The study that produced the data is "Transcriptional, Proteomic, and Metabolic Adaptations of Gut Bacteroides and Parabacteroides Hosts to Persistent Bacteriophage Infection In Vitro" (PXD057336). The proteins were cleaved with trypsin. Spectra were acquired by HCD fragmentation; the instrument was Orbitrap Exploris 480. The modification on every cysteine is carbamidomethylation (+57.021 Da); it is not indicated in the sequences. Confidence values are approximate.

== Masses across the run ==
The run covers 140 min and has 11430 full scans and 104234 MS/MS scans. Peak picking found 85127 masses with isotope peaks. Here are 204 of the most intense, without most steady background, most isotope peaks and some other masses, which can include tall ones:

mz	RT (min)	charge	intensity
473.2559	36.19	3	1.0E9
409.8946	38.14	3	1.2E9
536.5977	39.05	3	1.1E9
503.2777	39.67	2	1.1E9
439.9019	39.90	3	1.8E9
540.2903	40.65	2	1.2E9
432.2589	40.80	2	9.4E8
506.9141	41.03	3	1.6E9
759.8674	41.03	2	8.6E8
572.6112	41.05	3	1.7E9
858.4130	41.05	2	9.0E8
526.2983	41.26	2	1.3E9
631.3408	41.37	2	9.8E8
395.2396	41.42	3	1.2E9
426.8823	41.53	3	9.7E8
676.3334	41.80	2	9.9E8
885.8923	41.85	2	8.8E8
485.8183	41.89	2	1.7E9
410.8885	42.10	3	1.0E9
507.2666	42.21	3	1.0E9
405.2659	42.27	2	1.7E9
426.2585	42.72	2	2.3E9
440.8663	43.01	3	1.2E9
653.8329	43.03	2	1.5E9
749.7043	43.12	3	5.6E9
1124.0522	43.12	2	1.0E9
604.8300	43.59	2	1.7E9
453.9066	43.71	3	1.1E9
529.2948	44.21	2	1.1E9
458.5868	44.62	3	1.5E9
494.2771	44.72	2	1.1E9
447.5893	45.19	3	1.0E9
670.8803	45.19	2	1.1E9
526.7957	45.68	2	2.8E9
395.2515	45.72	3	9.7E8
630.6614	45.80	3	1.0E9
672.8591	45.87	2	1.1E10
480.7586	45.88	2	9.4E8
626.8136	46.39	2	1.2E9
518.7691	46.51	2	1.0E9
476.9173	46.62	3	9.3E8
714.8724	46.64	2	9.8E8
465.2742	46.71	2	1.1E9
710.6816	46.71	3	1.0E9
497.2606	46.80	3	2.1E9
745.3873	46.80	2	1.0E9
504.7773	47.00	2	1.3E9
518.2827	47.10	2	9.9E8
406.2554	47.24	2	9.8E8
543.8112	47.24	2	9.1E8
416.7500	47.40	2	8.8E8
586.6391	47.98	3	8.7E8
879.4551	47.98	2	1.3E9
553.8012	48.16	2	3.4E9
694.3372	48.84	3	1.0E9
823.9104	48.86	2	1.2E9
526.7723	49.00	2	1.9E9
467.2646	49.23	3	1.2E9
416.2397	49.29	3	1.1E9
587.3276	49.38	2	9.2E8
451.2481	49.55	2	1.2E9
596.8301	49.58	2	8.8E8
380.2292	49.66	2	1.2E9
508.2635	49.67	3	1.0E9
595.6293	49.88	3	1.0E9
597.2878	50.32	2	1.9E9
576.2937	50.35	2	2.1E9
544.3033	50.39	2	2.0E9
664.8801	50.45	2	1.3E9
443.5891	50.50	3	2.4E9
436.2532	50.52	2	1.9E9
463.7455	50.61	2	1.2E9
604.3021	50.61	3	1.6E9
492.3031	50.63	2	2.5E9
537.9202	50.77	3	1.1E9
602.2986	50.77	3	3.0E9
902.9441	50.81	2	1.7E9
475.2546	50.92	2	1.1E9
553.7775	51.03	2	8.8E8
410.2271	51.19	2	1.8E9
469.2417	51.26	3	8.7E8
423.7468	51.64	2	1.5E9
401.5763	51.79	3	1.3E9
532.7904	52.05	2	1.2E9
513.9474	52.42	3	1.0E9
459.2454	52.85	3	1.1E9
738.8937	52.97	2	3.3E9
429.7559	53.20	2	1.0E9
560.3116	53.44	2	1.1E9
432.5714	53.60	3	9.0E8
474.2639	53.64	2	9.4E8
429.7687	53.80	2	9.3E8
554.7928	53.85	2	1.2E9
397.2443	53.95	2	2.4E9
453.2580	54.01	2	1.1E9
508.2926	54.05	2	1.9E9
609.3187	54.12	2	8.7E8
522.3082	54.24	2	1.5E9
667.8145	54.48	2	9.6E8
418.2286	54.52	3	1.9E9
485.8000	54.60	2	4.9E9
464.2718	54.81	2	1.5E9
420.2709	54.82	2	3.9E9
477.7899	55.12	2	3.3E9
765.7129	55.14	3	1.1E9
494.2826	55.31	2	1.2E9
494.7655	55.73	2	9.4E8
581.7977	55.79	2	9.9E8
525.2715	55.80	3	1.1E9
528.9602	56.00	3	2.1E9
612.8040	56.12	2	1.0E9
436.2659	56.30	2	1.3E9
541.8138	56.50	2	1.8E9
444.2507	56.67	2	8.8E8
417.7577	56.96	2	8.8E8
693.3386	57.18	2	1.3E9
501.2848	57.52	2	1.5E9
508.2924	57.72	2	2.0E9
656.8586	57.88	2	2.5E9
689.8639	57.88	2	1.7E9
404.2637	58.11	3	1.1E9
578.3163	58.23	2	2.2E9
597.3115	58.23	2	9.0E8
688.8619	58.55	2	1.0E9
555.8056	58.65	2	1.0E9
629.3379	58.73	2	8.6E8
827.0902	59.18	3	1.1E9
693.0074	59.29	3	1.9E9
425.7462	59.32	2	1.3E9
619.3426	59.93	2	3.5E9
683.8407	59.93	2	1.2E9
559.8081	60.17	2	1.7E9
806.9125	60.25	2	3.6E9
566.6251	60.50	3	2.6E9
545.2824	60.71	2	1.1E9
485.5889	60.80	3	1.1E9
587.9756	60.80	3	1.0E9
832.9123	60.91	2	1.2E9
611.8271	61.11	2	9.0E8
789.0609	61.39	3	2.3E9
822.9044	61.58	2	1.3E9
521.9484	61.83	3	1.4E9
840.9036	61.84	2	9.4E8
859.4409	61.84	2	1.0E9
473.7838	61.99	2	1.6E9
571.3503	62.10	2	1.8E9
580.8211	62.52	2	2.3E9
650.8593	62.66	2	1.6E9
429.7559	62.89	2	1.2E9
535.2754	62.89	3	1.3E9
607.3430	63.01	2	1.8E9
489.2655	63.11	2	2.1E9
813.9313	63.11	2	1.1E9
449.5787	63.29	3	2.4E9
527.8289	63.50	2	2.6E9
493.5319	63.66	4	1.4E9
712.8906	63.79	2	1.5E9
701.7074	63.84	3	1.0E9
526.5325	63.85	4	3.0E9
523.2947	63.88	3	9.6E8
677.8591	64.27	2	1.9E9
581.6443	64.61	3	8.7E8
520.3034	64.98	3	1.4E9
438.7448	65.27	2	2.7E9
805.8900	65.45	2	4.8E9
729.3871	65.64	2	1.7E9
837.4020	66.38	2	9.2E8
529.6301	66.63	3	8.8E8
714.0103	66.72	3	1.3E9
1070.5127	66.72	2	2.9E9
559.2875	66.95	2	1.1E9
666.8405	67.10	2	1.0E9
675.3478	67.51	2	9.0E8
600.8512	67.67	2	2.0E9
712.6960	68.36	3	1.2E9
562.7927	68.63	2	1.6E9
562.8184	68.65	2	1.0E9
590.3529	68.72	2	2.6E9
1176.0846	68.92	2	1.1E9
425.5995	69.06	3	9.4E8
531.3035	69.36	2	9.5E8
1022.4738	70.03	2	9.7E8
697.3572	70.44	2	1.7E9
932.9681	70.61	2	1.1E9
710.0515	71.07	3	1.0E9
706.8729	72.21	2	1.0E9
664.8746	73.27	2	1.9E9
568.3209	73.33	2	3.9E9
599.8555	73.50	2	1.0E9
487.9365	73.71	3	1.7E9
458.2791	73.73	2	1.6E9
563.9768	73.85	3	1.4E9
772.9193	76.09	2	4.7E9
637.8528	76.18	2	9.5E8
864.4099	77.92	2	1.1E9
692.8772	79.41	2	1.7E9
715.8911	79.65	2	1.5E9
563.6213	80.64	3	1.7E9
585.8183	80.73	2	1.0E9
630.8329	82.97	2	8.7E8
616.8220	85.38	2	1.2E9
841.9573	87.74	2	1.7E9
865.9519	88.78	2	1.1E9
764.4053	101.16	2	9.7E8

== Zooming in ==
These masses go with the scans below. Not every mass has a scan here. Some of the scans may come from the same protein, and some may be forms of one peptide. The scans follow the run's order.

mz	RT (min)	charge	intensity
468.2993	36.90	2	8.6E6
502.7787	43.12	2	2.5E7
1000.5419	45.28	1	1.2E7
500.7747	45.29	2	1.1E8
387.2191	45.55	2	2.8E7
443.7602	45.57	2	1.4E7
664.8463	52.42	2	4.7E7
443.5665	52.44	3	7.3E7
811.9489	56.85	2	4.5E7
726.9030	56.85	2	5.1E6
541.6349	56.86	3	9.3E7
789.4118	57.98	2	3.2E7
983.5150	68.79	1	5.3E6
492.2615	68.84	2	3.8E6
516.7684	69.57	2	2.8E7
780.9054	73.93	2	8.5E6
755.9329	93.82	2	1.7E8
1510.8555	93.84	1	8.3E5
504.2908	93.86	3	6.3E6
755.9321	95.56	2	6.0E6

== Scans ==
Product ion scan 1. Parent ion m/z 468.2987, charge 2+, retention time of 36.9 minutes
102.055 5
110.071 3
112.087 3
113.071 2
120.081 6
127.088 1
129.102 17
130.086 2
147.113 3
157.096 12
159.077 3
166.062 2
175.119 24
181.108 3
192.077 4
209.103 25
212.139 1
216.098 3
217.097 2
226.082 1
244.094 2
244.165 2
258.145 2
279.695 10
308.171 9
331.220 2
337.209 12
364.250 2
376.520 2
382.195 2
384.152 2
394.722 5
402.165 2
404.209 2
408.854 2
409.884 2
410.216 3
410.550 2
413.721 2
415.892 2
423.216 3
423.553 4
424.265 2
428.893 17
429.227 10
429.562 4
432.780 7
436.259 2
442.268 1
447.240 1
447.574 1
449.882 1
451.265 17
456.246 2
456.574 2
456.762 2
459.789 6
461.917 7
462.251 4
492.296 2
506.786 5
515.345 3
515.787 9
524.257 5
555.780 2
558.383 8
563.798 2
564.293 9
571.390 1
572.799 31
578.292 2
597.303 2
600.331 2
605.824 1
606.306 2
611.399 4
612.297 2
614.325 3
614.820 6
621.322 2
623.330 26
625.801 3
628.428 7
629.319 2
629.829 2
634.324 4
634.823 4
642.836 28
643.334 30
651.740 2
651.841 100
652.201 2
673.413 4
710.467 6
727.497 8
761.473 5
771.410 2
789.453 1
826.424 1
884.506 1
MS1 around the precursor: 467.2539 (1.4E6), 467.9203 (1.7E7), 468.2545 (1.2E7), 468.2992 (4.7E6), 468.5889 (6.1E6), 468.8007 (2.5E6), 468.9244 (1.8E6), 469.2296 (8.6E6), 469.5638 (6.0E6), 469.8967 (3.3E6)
Peptide: AHVIAIRR
Certainty: confident, 99%
From: UDP-glucose 4-epimerase (lnpD, A0A6N2SJ50, Bacteroides intestinalis)
Ion assignments:
- 110.071: immonium H
- 112.087: immonium R-NH3
- 175.119: y1
- 181.108: a2
- 209.103: b2
- 308.171: b3
- 331.220: y2
- 364.250: y6++
- 424.265: y7-NH3++
- 432.780: y7++
- 459.789: prec-NH3++
- 492.296: b5
- 515.345: y4
- 611.399: y5-NH3
- 628.428: y5
- 710.467: y6-NH3
- 727.497: y6
- 761.473: b7

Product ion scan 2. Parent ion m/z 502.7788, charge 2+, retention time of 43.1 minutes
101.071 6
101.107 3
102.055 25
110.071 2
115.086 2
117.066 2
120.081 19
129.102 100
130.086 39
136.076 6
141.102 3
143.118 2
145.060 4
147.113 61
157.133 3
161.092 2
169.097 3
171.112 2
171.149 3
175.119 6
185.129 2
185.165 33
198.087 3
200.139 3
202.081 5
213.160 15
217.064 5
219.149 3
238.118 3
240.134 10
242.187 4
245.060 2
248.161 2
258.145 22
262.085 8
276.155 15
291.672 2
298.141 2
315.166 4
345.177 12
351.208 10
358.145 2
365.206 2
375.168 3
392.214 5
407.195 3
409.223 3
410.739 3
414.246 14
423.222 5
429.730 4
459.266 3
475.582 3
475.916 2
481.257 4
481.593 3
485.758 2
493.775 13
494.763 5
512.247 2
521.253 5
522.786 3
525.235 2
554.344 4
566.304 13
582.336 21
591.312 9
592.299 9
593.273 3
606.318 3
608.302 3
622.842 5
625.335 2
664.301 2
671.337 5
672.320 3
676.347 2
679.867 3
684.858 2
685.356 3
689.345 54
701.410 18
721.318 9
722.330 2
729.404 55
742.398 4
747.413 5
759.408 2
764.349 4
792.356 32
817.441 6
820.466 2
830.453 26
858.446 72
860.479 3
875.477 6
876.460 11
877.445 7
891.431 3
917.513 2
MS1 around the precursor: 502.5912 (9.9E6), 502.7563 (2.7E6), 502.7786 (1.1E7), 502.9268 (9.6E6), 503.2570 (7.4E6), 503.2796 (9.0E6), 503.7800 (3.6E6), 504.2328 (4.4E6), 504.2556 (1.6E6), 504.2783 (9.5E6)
Peptide: SGIRPAFEK
Certainty: confident, 99%
From: UDP-glucose 4-epimerase (lnpD, A0A6N2SJ50, Bacteroides intestinalis)
Ion assignments:
- 101.107: immonium K
- 102.055: immonium E
- 117.066: a2
- 120.081: immonium F
- 129.102: y1-H2O
- 130.086: y1-NH3
- 145.060: b2
- 147.113: y1
- 240.134: b3-H2O
- 258.145: b3
- 276.155: y2
- 291.672: b6++
- 365.206: b7++
- 414.246: b4
- 423.222: y3
- 429.730: b8++
- 459.266: y8++
- 493.775: prec-H2O++
- 554.344: a6
- 582.336: b6
- 591.312: y5
- 701.410: a7
- 729.404: b7
- 747.413: y6
- 830.453: a8
- 858.446: b8
- 917.513: y8

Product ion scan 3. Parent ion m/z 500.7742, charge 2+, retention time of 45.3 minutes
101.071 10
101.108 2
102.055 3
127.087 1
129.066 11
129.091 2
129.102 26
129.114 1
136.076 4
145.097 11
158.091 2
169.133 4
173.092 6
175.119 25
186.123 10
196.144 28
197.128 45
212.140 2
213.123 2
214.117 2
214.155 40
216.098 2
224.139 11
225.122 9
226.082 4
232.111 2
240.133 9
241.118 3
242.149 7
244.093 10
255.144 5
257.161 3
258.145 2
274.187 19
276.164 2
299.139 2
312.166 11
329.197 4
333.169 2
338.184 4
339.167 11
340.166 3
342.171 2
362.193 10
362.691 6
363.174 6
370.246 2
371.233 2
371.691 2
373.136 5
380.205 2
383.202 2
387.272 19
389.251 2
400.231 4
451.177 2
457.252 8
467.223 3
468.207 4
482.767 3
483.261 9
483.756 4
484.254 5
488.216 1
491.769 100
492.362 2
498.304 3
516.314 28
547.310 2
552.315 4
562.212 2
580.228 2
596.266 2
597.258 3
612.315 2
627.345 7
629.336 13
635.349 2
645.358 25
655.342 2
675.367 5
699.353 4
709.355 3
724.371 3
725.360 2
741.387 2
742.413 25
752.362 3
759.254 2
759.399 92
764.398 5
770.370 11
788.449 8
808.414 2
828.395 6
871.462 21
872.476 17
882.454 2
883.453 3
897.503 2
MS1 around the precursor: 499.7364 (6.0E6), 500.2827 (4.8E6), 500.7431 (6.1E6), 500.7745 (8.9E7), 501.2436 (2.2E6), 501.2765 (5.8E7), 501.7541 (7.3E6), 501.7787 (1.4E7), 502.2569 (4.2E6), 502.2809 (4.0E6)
Peptide: QINEEIVR
Certainty: confident, 99%
From: UDP-glucose 4-epimerase (lnpD, A0A6N2SJ50, Bacteroides intestinalis)
Ion assignments:
- 101.071: a1
- 102.055: immonium E
- 129.114: immonium R
- 158.091: y1-NH3
- 175.119: y1
- 214.155: a2
- 216.098: internal-NE-CO
- 224.139: b2-H2O
- 225.122: b2-NH3
- 226.082: internal-NE-H2O
- 242.149: b2
- 244.093: internal-NE
- 257.161: y2-NH3
- 274.187: y2
- 338.184: b3-H2O
- 339.167: b3-NH3
- 370.246: y3-NH3
- 371.691: y6-NH3++
- 373.136: internal-NEE
- 380.205: y6++
- 387.272: y3
- 467.223: b4-H2O
- 468.207: b4-NH3
- 491.769: prec-H2O++
- 498.304: y4-H2O
- 516.314: y4
- 596.266: b5-H2O
- 627.345: y5-H2O
- 645.358: y5
- 709.355: b6-H2O
- 741.387: y6-H2O
- 759.399: y6
- 808.414: b7-H2O
- 872.476: y7
Probably mixed in: TAEM[+15.9949]YLTR (2+, m/z 500.74): b2 173.092, y2 276.164, y3 389.251, y4 552.315, y5 699.353, y6 828.395

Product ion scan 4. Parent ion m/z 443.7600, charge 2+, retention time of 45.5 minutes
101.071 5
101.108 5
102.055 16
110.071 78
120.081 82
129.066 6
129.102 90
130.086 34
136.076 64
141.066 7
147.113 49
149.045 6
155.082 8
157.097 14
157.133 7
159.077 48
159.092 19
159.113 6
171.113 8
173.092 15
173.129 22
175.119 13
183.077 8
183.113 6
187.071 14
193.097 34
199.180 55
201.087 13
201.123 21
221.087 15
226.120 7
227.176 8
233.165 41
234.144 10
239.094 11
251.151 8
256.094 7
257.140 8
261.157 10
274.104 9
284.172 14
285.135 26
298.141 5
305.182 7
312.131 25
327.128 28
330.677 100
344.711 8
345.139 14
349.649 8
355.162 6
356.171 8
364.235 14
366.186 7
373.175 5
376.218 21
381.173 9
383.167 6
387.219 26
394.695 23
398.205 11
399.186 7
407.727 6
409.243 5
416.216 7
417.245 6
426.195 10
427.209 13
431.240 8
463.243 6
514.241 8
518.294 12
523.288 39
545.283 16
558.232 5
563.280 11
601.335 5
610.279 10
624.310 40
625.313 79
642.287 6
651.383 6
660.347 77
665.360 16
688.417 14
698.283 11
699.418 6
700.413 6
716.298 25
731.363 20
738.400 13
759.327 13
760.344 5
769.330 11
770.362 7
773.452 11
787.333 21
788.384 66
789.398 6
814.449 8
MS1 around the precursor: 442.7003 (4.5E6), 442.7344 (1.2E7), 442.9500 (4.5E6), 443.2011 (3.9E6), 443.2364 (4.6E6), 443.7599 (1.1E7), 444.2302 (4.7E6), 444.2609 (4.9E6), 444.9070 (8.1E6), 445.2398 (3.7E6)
Peptide: IIHFAASK
Certainty: confident, 99%
From: UDP-glucose 4-epimerase (lnpD, A0A6N2SJ50, Bacteroides intestinalis)
Ion assignments:
- 101.108: immonium K
- 110.071: immonium H
- 120.081: immonium F
- 129.102: y1-H2O
- 130.086: y1-NH3
- 147.113: y1
- 199.180: a2
- 227.176: b2
- 234.144: y2
- 305.182: y3
- 330.677: y6++
- 356.171: internal-HFA
- 364.235: b3
- 376.218: y4
- 387.219: y7++
- 427.209: internal-HFAA
- 523.288: y5
- 660.347: y6

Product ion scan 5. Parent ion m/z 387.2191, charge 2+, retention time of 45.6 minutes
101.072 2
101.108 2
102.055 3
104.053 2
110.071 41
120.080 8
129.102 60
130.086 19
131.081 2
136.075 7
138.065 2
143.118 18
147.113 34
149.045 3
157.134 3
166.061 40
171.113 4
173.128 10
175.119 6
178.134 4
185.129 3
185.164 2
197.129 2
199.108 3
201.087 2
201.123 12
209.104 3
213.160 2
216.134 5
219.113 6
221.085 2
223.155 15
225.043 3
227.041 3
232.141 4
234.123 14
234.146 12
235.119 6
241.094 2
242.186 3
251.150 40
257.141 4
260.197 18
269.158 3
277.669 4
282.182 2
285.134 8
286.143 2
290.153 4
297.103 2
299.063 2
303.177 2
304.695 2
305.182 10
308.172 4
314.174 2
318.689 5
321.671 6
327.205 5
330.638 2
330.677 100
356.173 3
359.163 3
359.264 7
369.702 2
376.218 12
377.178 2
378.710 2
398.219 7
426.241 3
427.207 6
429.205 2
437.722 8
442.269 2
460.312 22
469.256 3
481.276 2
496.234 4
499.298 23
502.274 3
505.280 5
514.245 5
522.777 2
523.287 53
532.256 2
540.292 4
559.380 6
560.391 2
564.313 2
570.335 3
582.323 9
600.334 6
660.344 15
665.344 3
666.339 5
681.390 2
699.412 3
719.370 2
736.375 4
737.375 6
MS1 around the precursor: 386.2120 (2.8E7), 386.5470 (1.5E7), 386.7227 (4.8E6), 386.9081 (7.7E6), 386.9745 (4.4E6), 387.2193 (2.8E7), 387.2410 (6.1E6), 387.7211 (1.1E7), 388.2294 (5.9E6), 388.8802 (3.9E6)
Against scan 4, the neutral mass is about 113.08 Da lighter. The two peak together, so the shorter may have broken off the longer in the ion source. Shared peaks include that scan's y1, y2, y3, y4, y5, y6 and y6++. Shifted by that mass: scan 4's b3 to 251.150 (b2 here).
Peptide: IHFAASK
Certainty: confident, 99%
From: UDP-glucose 4-epimerase (lnpD, A0A6N2SJ50, Bacteroides intestinalis)
Ion assignments:
- 101.108: immonium K
- 110.071: immonium H
- 120.080: immonium F
- 129.102: y1-H2O
- 130.086: y1-NH3
- 147.113: y1
- 216.134: y2-H2O
- 219.113: internal-FA
- 223.155: a2
- 234.146: y2
- 251.150: b2
- 257.141: internal-HF-CO
- 285.134: internal-HF
- 305.182: y3
- 321.671: y6-H2O++
- 330.677: y6++
- 356.173: internal-HFA
- 376.218: y4
- 377.178: internal-FAAS
- 398.219: b3
- 427.207: internal-HFAA
- 469.256: b4
- 505.280: y5-H2O
- 523.287: y5
- 540.292: b5
- 660.344: y6

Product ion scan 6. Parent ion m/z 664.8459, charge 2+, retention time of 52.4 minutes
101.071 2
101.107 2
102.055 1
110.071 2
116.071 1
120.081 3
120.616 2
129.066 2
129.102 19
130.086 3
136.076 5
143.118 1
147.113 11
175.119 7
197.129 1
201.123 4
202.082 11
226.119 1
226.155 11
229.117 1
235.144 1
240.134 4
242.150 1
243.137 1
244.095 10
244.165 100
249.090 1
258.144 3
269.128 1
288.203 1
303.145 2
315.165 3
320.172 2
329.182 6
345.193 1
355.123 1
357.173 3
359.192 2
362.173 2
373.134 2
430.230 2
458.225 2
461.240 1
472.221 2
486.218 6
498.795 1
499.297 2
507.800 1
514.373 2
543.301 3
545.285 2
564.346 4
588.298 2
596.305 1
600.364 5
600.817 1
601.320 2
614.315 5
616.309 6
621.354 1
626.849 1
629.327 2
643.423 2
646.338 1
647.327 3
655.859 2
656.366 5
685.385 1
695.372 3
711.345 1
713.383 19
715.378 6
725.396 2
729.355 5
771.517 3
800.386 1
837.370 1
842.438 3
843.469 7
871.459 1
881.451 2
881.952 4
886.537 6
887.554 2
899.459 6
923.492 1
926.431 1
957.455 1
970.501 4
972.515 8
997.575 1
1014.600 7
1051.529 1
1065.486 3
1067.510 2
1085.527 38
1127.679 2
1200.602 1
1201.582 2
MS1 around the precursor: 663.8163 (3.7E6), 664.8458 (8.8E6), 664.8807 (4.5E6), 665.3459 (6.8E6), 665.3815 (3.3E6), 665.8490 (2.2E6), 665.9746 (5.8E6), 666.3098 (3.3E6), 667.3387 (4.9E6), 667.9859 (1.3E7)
Peptide: AGDIEKVWADPK
Certainty: confident, 99%
From: UDP-glucose 4-epimerase (lnpD, A0A6N2SJ50, Bacteroides intestinalis)
Ion assignments:
- 101.071: a2
- 101.107: immonium K
- 102.055: immonium E
- 129.066: b2
- 129.102: y1-H2O
- 130.086: y1-NH3
- 147.113: y1
- 201.123: internal-DI-CO
- 226.155: y2-H2O
- 229.117: internal-DI
- 240.134: internal-EK-H2O
- 244.095: b3
- 244.165: y2
- 258.144: internal-EK
- 329.182: a4
- 357.173: b4
- 359.192: y3
- 430.230: y4
- 458.225: a5
- 472.221: internal-VWAD
- 486.218: b5
- 543.301: y9++
- 596.305: b6-H2O
- 600.817: y10++
- 614.315: b6
- 616.309: y5
- 629.327: y11++
- 685.385: a7
- 695.372: b7-H2O
- 713.383: b7
- 715.378: y6
- 843.469: y7
- 881.451: b8-H2O
- 899.459: b8
- 970.501: b9
- 972.515: y8
- 1067.510: b10-H2O
- 1085.527: b10
Probably mixed in: SNIQDKELILR (2+, m/z 664.88): y1 175.119, b2 202.082, y2 288.203, b3 315.165, y4 514.373, y7 886.537, y8 1014.600, y9 1127.679

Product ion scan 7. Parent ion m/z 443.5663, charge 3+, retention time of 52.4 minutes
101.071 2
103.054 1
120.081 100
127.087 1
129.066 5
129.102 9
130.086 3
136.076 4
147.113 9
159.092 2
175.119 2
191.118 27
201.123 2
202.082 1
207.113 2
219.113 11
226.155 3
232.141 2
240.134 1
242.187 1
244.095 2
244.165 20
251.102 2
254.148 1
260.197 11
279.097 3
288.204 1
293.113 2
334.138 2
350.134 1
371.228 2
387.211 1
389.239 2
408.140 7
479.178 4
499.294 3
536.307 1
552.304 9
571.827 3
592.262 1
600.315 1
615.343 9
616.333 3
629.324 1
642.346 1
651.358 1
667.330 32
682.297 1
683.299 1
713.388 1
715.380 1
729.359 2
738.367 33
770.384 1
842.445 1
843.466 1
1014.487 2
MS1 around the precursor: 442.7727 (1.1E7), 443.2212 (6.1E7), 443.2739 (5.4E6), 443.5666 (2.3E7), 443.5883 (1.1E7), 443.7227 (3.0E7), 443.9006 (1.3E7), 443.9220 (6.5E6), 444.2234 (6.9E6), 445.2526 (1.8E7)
Same neutral mass as scan 6, at another charge and at about the same time. Recurring here: scan 6's b2, b3, b7, y1, y2, y6, y7 and y11++.
Peptide: AGDIEKVWADPK
Certainty: probable, 90%
From: UDP-glucose 4-epimerase (lnpD, A0A6N2SJ50, Bacteroides intestinalis)
Ion assignments:
- 101.071: a2
- 129.066: b2
- 129.102: y1-H2O
- 130.086: y1-NH3
- 147.113: y1
- 159.092: immonium W
- 226.155: y2-H2O
- 244.095: b3
- 244.165: y2
- 629.324: y11++
- 713.388: b7
- 715.380: y6
- 843.466: y7
Probably mixed in: FADYELK (2+, m/z 443.22): b2 219.113, y2 260.197, b3 334.138, y3 389.239, y4 552.304, y5 667.330, y6 738.367

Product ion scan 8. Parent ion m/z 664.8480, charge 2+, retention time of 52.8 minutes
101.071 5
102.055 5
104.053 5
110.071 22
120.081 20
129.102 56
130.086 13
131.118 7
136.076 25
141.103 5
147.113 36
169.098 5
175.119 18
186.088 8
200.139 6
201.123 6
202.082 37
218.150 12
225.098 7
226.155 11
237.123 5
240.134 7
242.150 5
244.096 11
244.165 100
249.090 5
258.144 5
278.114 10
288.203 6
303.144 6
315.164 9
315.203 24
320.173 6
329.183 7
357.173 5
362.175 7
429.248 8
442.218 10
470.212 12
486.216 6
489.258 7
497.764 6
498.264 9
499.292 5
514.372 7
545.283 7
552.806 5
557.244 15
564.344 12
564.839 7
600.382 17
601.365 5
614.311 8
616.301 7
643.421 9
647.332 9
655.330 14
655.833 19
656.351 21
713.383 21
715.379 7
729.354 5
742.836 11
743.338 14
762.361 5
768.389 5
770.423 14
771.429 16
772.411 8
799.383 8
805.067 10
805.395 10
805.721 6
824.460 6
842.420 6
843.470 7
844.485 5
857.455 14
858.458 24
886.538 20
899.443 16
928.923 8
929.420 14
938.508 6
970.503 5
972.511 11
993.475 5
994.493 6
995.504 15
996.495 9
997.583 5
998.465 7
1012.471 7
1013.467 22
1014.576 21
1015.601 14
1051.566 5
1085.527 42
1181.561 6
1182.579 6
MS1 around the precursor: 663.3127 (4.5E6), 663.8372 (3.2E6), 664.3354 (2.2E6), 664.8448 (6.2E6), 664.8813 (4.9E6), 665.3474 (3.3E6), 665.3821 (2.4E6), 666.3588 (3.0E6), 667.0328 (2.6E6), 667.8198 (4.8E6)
Same precursor as scan 6 and at about the same time. Shared peaks include scan 6's b9, b10, y1, y2, y5, y6, y7 and y8.
Peptide: AGDIEKVWADPK
Certainty: confident, 99%
From: UDP-glucose 4-epimerase (lnpD, A0A6N2SJ50, Bacteroides intestinalis)
Ion assignments:
- 101.071: a2
- 102.055: immonium E
- 129.102: y1-H2O
- 130.086: y1-NH3
- 147.113: y1
- 226.155: y2-H2O
- 244.096: b3
- 244.165: y2
- 329.183: a4
- 357.173: b4
- 486.216: b5
- 614.311: b6
- 616.301: y5
- 655.833: prec-H2O++
- 713.383: b7
- 715.379: y6
- 843.470: y7
- 970.503: b9
- 972.511: y8
- 1085.527: b10
- 1182.579: b11

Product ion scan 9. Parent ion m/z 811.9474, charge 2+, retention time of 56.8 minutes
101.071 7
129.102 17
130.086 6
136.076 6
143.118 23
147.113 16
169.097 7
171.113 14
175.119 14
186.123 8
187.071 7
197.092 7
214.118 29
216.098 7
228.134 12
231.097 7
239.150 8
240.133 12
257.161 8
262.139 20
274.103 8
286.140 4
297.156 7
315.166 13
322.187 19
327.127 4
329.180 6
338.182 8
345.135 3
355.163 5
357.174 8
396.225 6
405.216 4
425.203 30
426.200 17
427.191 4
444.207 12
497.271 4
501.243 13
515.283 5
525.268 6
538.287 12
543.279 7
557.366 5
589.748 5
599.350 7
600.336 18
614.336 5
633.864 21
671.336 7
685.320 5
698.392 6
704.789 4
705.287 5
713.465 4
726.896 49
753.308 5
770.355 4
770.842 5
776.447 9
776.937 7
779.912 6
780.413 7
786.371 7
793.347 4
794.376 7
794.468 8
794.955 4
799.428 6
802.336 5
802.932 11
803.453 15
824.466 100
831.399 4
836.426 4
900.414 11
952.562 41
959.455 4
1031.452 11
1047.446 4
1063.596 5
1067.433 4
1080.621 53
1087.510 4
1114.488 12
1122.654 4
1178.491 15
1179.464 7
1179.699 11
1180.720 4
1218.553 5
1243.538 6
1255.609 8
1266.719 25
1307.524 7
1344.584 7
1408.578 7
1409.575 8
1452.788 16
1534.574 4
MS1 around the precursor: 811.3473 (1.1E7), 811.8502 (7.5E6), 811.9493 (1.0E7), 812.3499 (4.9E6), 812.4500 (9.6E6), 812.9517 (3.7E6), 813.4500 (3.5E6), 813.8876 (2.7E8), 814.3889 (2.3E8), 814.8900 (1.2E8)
Peptide: AVGESVQKPLLYYR
Certainty: confident, 99%
From: UDP-glucose 4-epimerase (lnpD, A0A6N2SJ50, Bacteroides intestinalis)
Ion assignments:
- 101.071: immonium Q
- 136.076: immonium Y
- 143.118: a2
- 171.113: b2
- 175.119: y1
- 187.071: internal-GE
- 228.134: b3
- 257.161: internal-QK
- 274.103: internal-GES
- 286.140: internal-VGE
- 329.180: a4
- 338.182: y2
- 357.174: b4
- 426.200: b5-H2O
- 444.207: b5
- 501.243: y3
- 515.283: a6
- 525.268: b6-H2O
- 543.279: b6
- 633.864: y10++
- 671.336: b7
- 726.896: y12++
- 799.428: b8
- 824.466: y6
- 952.562: y7
- 1063.596: y8-NH3
- 1080.621: y8
- 1122.654: b11
- 1266.719: y10
- 1452.788: y12
Probably mixed in: VNTEM[+15.9949]MNTM[+15.9949]IYDK (2+, m/z 811.34): y1 147.113, b2 214.118, y2 262.139, b3 315.166, y3 425.203, y4 538.287, y5 685.320, y6 786.371, y7 900.414, y8 1031.452, y9 1178.491, y10 1307.524, y11 1408.578

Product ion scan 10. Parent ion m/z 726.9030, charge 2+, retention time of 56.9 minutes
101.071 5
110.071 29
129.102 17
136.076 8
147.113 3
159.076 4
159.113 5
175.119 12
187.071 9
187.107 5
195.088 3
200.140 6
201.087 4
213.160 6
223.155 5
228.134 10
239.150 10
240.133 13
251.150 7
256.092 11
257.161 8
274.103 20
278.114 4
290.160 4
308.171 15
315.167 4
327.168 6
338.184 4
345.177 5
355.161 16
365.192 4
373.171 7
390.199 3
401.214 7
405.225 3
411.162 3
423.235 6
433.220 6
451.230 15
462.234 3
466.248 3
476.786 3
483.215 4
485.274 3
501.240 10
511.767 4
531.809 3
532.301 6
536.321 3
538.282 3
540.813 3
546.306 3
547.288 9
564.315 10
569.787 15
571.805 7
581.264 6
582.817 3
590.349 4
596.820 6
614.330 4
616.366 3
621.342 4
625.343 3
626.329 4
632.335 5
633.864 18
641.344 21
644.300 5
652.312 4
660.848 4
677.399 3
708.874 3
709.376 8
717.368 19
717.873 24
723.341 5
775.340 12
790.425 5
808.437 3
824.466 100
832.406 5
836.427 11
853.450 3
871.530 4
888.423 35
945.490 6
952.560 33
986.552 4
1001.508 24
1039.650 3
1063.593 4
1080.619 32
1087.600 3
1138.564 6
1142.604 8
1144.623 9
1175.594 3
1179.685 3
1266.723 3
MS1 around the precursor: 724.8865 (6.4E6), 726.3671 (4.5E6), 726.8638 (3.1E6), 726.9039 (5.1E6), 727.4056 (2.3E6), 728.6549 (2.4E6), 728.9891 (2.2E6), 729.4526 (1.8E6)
Against scan 9, this peptide measures about 170.09 Da lighter. The peaks in common include scan 9's y1, y2, y6, y8, y10 and y10++.
Peptide: GESVQKPLLYYR
Certainty: probable, 90%
From: UDP-glucose 4-epimerase (lnpD, A0A6N2SJ50, Bacteroides intestinalis)
Ion assignments:
- 101.071: immonium Q
- 136.076: immonium Y
- 159.076: a2
- 175.119: y1
- 187.071: b2
- 256.092: b3-H2O
- 274.103: b3
- 315.167: b6++
- 338.184: y2
- 345.177: a4
- 355.161: b4-H2O
- 373.171: b4
- 483.215: b5-H2O
- 532.301: y8-NH3++
- 540.813: y8++
- 590.349: y9++
- 614.330: y4
- 633.864: y10++
- 824.466: y6
- 1063.593: y8-NH3
- 1080.619: y8
- 1179.685: y9
- 1266.723: y10

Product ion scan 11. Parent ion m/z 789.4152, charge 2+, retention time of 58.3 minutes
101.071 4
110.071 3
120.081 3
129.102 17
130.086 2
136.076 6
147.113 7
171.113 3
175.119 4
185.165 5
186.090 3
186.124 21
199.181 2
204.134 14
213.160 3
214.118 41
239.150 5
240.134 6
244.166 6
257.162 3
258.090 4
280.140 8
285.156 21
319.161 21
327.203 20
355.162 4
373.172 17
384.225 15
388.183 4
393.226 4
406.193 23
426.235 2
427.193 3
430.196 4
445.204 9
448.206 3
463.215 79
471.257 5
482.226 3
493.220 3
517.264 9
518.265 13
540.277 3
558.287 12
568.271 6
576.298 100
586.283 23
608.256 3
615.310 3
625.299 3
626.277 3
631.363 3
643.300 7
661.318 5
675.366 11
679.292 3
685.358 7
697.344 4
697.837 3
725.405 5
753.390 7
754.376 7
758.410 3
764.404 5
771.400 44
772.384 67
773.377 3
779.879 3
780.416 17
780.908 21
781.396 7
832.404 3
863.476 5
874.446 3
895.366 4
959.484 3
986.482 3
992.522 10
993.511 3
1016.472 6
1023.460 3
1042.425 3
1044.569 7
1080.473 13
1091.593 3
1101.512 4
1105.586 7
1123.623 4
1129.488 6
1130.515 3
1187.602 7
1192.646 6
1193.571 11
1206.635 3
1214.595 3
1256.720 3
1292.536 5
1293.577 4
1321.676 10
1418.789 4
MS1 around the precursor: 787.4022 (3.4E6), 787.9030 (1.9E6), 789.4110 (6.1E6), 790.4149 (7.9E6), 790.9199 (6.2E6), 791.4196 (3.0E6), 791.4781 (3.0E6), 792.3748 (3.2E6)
Peptide: QKETVEVFNIGTGR
Certainty: probable, 90%
From: UDP-glucose 4-epimerase (lnpD, A0A6N2SJ50, Bacteroides intestinalis)
Ion assignments:
- 101.071: a1
- 120.081: immonium F
- 175.119: y1
- 239.150: b2-H2O
- 240.134: b2-NH3
- 257.162: b2
- 697.344: b6-H2O
- 764.404: y7
- 780.416: prec-H2O++
- 780.908: prec-NH3++
- 863.476: y8
- 992.522: y9
- 1091.593: y10
- 1192.646: y11
- 1321.676: y12

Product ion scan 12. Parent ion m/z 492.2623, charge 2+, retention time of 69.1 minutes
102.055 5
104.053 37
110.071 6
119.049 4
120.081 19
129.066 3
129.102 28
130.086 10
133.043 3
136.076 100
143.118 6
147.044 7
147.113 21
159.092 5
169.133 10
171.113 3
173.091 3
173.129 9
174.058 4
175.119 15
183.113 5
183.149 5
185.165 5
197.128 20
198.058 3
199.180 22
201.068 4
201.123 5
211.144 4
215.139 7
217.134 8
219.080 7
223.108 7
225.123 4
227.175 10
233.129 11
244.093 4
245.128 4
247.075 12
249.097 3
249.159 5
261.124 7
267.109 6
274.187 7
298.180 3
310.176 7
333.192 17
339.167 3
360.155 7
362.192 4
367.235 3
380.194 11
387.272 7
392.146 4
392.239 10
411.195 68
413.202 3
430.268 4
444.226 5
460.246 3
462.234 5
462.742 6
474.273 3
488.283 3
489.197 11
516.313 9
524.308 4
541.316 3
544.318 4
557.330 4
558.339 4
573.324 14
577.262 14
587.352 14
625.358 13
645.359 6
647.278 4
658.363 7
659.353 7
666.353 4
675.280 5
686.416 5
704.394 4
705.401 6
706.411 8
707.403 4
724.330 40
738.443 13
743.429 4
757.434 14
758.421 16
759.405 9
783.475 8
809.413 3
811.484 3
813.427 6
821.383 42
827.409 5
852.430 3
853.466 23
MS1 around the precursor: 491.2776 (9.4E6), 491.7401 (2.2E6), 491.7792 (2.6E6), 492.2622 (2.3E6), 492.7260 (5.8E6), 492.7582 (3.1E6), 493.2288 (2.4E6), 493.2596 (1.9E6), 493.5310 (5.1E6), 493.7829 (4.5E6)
Compared with scan 3, this peptide measures about 17.02 Da lighter. The peaks in common include scan 3's y1, y2, y3, y4, y5 and y6. Shifted by that mass: that scan's b2 to 225.123.
Peptide: [-17.0265]-QINEEIVR
Certainty: probable, 90%
From: UDP-glucose 4-epimerase (lnpD, A0A6N2SJ50, Bacteroides intestinalis)
Ion assignments:
- 102.055: immonium E
- 175.119: y1
- 197.128: a2
- 225.123: b2
- 274.187: y2
- 339.167: b3
- 387.272: y3
- 516.313: y4
- 645.359: y5
- 759.405: y6
- 809.413: b7
Probably mixed in: YPFDEWK (2+, m/z 492.73): y1 147.113, b2 261.124, y2 333.192, y3 462.234, y4 577.262, y5 724.330, y6 821.383

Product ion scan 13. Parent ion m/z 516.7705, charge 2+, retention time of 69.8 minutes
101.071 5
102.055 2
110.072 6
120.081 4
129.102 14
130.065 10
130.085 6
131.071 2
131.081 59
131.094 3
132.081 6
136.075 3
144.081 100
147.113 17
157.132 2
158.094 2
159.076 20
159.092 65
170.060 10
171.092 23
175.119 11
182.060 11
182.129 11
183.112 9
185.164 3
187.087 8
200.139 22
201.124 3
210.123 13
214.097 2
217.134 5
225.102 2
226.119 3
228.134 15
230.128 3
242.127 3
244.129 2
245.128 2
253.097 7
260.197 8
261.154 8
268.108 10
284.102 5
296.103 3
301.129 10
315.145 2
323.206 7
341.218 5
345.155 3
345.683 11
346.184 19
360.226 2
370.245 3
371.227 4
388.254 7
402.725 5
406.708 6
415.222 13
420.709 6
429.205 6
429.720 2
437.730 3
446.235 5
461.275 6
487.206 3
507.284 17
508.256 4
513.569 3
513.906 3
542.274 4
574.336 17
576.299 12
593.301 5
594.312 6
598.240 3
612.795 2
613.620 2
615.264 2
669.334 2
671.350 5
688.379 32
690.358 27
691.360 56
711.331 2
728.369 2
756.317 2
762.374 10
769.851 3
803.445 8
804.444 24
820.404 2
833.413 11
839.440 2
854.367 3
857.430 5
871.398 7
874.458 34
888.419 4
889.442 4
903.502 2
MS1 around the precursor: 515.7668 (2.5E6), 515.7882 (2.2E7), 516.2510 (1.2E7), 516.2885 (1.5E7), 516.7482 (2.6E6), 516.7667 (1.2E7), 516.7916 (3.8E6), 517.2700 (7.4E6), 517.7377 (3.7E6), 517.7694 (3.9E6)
Peptide: SAWNWQLK
Certainty: probable, 90%
From: UDP-glucose 4-epimerase (lnpD, A0A6N2SJ50, Bacteroides intestinalis)
Ion assignments:
- 101.071: immonium Q
- 129.102: y1-H2O
- 130.085: y1-NH3
- 131.081: a2
- 147.113: y1
- 159.076: b2
- 159.092: immonium W
- 260.197: y2
- 345.155: b3
- 370.245: y3-H2O
- 371.227: y3-NH3
- 388.254: y3
- 437.730: y6++
- 487.206: internal-WNW
- 508.256: prec-NH3++
- 542.274: internal-NWQL
- 574.336: y4
- 615.264: internal-WNWQ
- 671.350: y5-NH3
- 688.379: y5
- 756.317: b6-NH3
- 857.430: y6-NH3
- 874.458: y6
Probably mixed in: QVLPFGVDR (2+, m/z 515.79): y1 175.119, b2 228.134, b3 341.218, y4 446.235, y5 593.301, y6 690.358, y7 803.445

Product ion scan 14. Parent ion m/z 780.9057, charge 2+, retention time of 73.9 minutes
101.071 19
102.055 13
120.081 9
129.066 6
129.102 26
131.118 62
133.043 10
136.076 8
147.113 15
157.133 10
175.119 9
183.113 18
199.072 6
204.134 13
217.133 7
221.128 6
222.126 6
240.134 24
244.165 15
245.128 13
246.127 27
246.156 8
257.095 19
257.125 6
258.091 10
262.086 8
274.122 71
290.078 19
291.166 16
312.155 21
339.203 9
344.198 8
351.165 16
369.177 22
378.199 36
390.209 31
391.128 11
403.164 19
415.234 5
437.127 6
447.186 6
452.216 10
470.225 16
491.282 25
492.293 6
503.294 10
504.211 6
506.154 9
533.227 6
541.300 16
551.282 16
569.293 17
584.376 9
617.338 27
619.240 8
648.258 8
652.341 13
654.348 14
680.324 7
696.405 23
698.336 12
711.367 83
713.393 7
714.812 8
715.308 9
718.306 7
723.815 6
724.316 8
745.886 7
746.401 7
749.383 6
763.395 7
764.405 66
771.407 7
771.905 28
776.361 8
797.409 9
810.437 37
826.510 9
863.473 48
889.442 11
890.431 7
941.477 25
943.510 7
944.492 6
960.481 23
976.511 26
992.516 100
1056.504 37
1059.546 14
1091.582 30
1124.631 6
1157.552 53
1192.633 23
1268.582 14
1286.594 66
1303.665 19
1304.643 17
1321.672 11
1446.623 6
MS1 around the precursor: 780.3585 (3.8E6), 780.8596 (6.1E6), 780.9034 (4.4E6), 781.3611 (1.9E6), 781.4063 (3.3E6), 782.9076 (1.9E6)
Against scan 11, this peptide measures about 17.02 Da lighter. Recurring here: that scan's y1, y7, y8, y9, y10, y11 and y12.
Peptide: [-17.0265]-QKETVEVFNIGTGR
Certainty: confident, 99%
From: UDP-glucose 4-epimerase (lnpD, A0A6N2SJ50, Bacteroides intestinalis)
Ion assignments:
- 101.071: immonium Q
- 102.055: immonium E
- 120.081: immonium F
- 175.119: y1
- 222.126: b2-H2O
- 240.134: b2
- 351.165: b3-H2O
- 369.177: b3
- 390.209: y4
- 452.216: b4-H2O
- 470.225: b4
- 503.294: y5
- 541.300: a5
- 551.282: b5-H2O
- 569.293: b5
- 617.338: y6
- 652.341: y12-H2O++
- 680.324: b6-H2O
- 698.336: b6
- 746.401: y7-H2O
- 764.405: y7
- 771.905: prec-H2O++
- 797.409: b7
- 863.473: y8
- 992.516: y9
- 1091.582: y10
- 1192.633: y11
- 1303.665: y12-H2O
- 1304.643: y12-NH3
- 1321.672: y12
Probably mixed in: LCETDMVGYLSSGK (2+, m/z 780.36): y1 147.113, y2 204.134, b2 274.122, y3 291.166, y4 378.199, b3 403.164, y5 491.282, b4 504.211, b5 619.240, y6 654.348, y7 711.367, y8 810.437, y9 941.477, y10 1056.504, y11 1157.552, y12 1286.594, y13 1446.623

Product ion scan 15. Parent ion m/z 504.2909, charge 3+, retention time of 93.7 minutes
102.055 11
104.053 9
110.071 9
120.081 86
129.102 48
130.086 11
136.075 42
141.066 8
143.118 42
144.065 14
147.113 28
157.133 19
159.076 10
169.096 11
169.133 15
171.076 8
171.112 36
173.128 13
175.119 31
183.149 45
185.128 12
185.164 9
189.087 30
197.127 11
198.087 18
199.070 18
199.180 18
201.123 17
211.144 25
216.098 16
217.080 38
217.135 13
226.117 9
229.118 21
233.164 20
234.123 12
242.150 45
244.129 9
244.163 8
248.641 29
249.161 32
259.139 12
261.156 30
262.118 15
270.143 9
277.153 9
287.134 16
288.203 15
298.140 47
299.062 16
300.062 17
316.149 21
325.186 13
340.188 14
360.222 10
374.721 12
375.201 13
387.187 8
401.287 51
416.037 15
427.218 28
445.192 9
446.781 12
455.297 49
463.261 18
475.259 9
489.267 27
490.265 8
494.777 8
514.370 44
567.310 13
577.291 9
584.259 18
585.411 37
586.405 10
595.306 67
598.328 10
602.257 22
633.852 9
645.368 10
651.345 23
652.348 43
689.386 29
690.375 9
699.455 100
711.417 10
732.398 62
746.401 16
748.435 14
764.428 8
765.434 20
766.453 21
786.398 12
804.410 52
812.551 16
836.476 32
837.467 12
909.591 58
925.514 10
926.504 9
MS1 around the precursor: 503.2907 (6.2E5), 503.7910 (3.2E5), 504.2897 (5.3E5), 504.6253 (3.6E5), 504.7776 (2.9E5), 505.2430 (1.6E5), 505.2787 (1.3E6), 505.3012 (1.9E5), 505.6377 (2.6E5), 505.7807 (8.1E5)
Peptide: DTVASGAPINAILLR
Certainty: confident, 99%
From: UDP-glucose 4-epimerase (lnpD, A0A6N2SJ50, Bacteroides intestinalis)
Ion assignments:
- 175.119: y1
- 189.087: a2
- 198.087: internal-ASG-H2O
- 199.070: b2-H2O
- 216.098: internal-ASG
- 217.080: b2
- 226.117: internal-GAP
- 287.134: internal-ASGA
- 288.203: y2
- 298.140: b3-H2O
- 316.149: b3
- 325.186: internal-PIN
- 387.187: b4
- 401.287: y3
- 446.781: y8-NH3++
- 455.297: y8++
- 514.370: y4
- 584.259: b7-H2O
- 585.411: y5
- 699.455: y6
- 909.591: y8

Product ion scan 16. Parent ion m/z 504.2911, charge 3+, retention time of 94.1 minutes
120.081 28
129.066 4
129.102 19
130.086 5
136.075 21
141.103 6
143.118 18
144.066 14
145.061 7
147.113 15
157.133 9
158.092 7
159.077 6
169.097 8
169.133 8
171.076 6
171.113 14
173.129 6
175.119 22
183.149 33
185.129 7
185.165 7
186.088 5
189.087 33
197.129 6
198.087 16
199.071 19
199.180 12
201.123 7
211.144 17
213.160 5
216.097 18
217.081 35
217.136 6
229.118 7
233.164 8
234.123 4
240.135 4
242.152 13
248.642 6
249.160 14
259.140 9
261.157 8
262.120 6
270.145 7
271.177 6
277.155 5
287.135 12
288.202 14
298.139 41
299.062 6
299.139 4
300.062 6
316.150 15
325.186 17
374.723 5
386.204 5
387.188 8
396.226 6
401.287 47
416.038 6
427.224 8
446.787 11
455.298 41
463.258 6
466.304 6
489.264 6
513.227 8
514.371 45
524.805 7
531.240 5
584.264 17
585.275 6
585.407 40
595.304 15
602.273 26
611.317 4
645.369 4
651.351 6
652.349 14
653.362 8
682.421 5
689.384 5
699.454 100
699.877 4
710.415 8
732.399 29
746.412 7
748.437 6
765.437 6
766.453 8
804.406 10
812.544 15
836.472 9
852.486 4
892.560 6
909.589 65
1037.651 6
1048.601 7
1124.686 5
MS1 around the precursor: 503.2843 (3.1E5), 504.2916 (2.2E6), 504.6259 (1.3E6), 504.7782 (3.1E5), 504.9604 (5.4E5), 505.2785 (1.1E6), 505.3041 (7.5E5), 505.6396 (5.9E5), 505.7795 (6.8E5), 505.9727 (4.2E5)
The same precursor as scan 15 and at about the same time. Recurring here: that scan's y1, y2, y3, y4, y5, y6, y8 and y8++.
Peptide: DTVASGAPINAILLR
Certainty: confident, 99%
From: UDP-glucose 4-epimerase (lnpD, A0A6N2SJ50, Bacteroides intestinalis)
Ion assignments:
- 129.066: internal-GA
- 141.103: internal-AP-CO
- 143.118: internal-VA-CO
- 145.061: internal-SG
- 157.133: internal-AI-CO
- 158.092: y1-NH3
- 159.077: internal-AS
- 169.097: internal-AP
- 171.113: internal-VA
- 173.129: internal-TV-CO
- 175.119: y1
- 183.149: internal-PI-CO
- 185.129: internal-AI
- 186.088: internal-NA
- 189.087: a2
- 198.087: internal-ASG-H2O
- 199.071: b2-H2O
- 201.123: internal-TV
- 211.144: internal-PI
- 216.097: internal-ASG
- 217.081: b2
- 271.177: y2-NH3
- 287.135: internal-ASGA
- 288.202: y2
- 298.139: b3-H2O
- 316.150: b3
- 325.186: internal-PIN
- 387.188: b4
- 396.226: internal-APIN
- 401.287: y3
- 446.787: y8-NH3++
- 455.298: y8++
- 513.227: b6-H2O
- 514.371: y4
- 531.240: b6
- 584.264: b7-H2O
- 585.407: y5
- 602.273: b7
- 682.421: y6-NH3
- 699.454: y6
- 812.544: y7
- 892.560: y8-NH3
- 909.589: y8
- 1037.651: y10
- 1124.686: y11

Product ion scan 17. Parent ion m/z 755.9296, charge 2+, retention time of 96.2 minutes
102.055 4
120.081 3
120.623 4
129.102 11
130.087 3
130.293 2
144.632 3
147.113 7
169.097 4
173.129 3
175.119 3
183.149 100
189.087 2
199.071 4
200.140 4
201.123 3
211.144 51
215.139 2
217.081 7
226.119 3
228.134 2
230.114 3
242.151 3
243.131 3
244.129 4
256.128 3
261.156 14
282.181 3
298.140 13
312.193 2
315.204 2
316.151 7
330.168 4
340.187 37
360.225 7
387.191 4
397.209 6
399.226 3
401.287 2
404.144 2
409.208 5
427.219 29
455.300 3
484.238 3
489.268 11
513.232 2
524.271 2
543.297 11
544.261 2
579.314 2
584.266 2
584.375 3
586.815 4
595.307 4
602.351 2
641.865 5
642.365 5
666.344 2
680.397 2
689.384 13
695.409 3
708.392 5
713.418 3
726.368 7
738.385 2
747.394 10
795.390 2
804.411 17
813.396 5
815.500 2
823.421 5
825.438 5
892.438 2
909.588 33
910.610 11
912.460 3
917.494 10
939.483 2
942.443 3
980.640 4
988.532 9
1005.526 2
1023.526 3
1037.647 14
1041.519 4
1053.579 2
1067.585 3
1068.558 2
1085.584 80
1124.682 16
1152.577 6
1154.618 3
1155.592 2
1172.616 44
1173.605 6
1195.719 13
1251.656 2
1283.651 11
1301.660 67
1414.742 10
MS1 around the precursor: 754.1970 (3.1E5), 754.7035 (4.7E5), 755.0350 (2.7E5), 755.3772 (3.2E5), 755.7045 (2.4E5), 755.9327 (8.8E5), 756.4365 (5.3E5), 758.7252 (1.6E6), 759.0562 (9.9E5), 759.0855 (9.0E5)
Same neutral mass as scan 15, at another charge, but 3 min later. Recurring here: scan 15's b2, b3, b4, y1, y3, y8 and y8++.
Peptide: DTVASGAPINAILLR
Certainty: probable, 90%
From: UDP-glucose 4-epimerase (lnpD, A0A6N2SJ50, Bacteroides intestinalis)
Ion assignments:
- 175.119: y1
- 189.087: a2
- 199.071: b2-H2O
- 217.081: b2
- 298.140: b3-H2O
- 316.151: b3
- 387.191: b4
- 401.287: y3
- 455.300: y8++
- 513.232: b6-H2O
- 584.266: b7-H2O
- 909.588: y8
- 1037.647: y10
- 1124.682: y11
- 1195.719: y12

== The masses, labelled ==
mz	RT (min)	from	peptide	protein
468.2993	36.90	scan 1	AHVIAIRR	lnpD
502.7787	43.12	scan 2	SGIRPAFEK	lnpD
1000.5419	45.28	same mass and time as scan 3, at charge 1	QINEEIVR	lnpD
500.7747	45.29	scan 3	QINEEIVR	lnpD
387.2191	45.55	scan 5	IHFAASK	lnpD
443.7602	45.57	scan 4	IIHFAASK	lnpD
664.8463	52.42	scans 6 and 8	AGDIEKVWADPK	lnpD
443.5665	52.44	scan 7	AGDIEKVWADPK	lnpD
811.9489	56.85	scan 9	AVGESVQKPLLYYR	lnpD
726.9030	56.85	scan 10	GESVQKPLLYYR	lnpD
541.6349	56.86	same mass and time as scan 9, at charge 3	AVGESVQKPLLYYR	lnpD
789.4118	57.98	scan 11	QKETVEVFNIGTGR	lnpD
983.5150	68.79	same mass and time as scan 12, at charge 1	[-17.0265]-QINEEIVR	lnpD
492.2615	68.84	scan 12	[-17.0265]-QINEEIVR	lnpD
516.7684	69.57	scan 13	SAWNWQLK	lnpD
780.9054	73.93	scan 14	[-17.0265]-QKETVEVFNIGTGR	lnpD
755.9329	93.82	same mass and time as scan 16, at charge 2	DTVASGAPINAILLR	lnpD
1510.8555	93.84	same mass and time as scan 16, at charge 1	DTVASGAPINAILLR	lnpD
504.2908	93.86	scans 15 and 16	DTVASGAPINAILLR	lnpD
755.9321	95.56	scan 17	DTVASGAPINAILLR	lnpD

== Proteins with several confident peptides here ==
- Scans 1, 2, 3, 4, 5, 6, 7, 8, 9, 10, 11, 12, 13, 14, 15, 16 and 17: 11 peptides of UDP-glucose 4-epimerase (lnpD, A0A6N2SJ50, Bacteroides intestinalis). These scans cover residues 59-67, 89-110, 166-188, 254-261, 267-280, 308-319 and 339-346 of its 353 residues.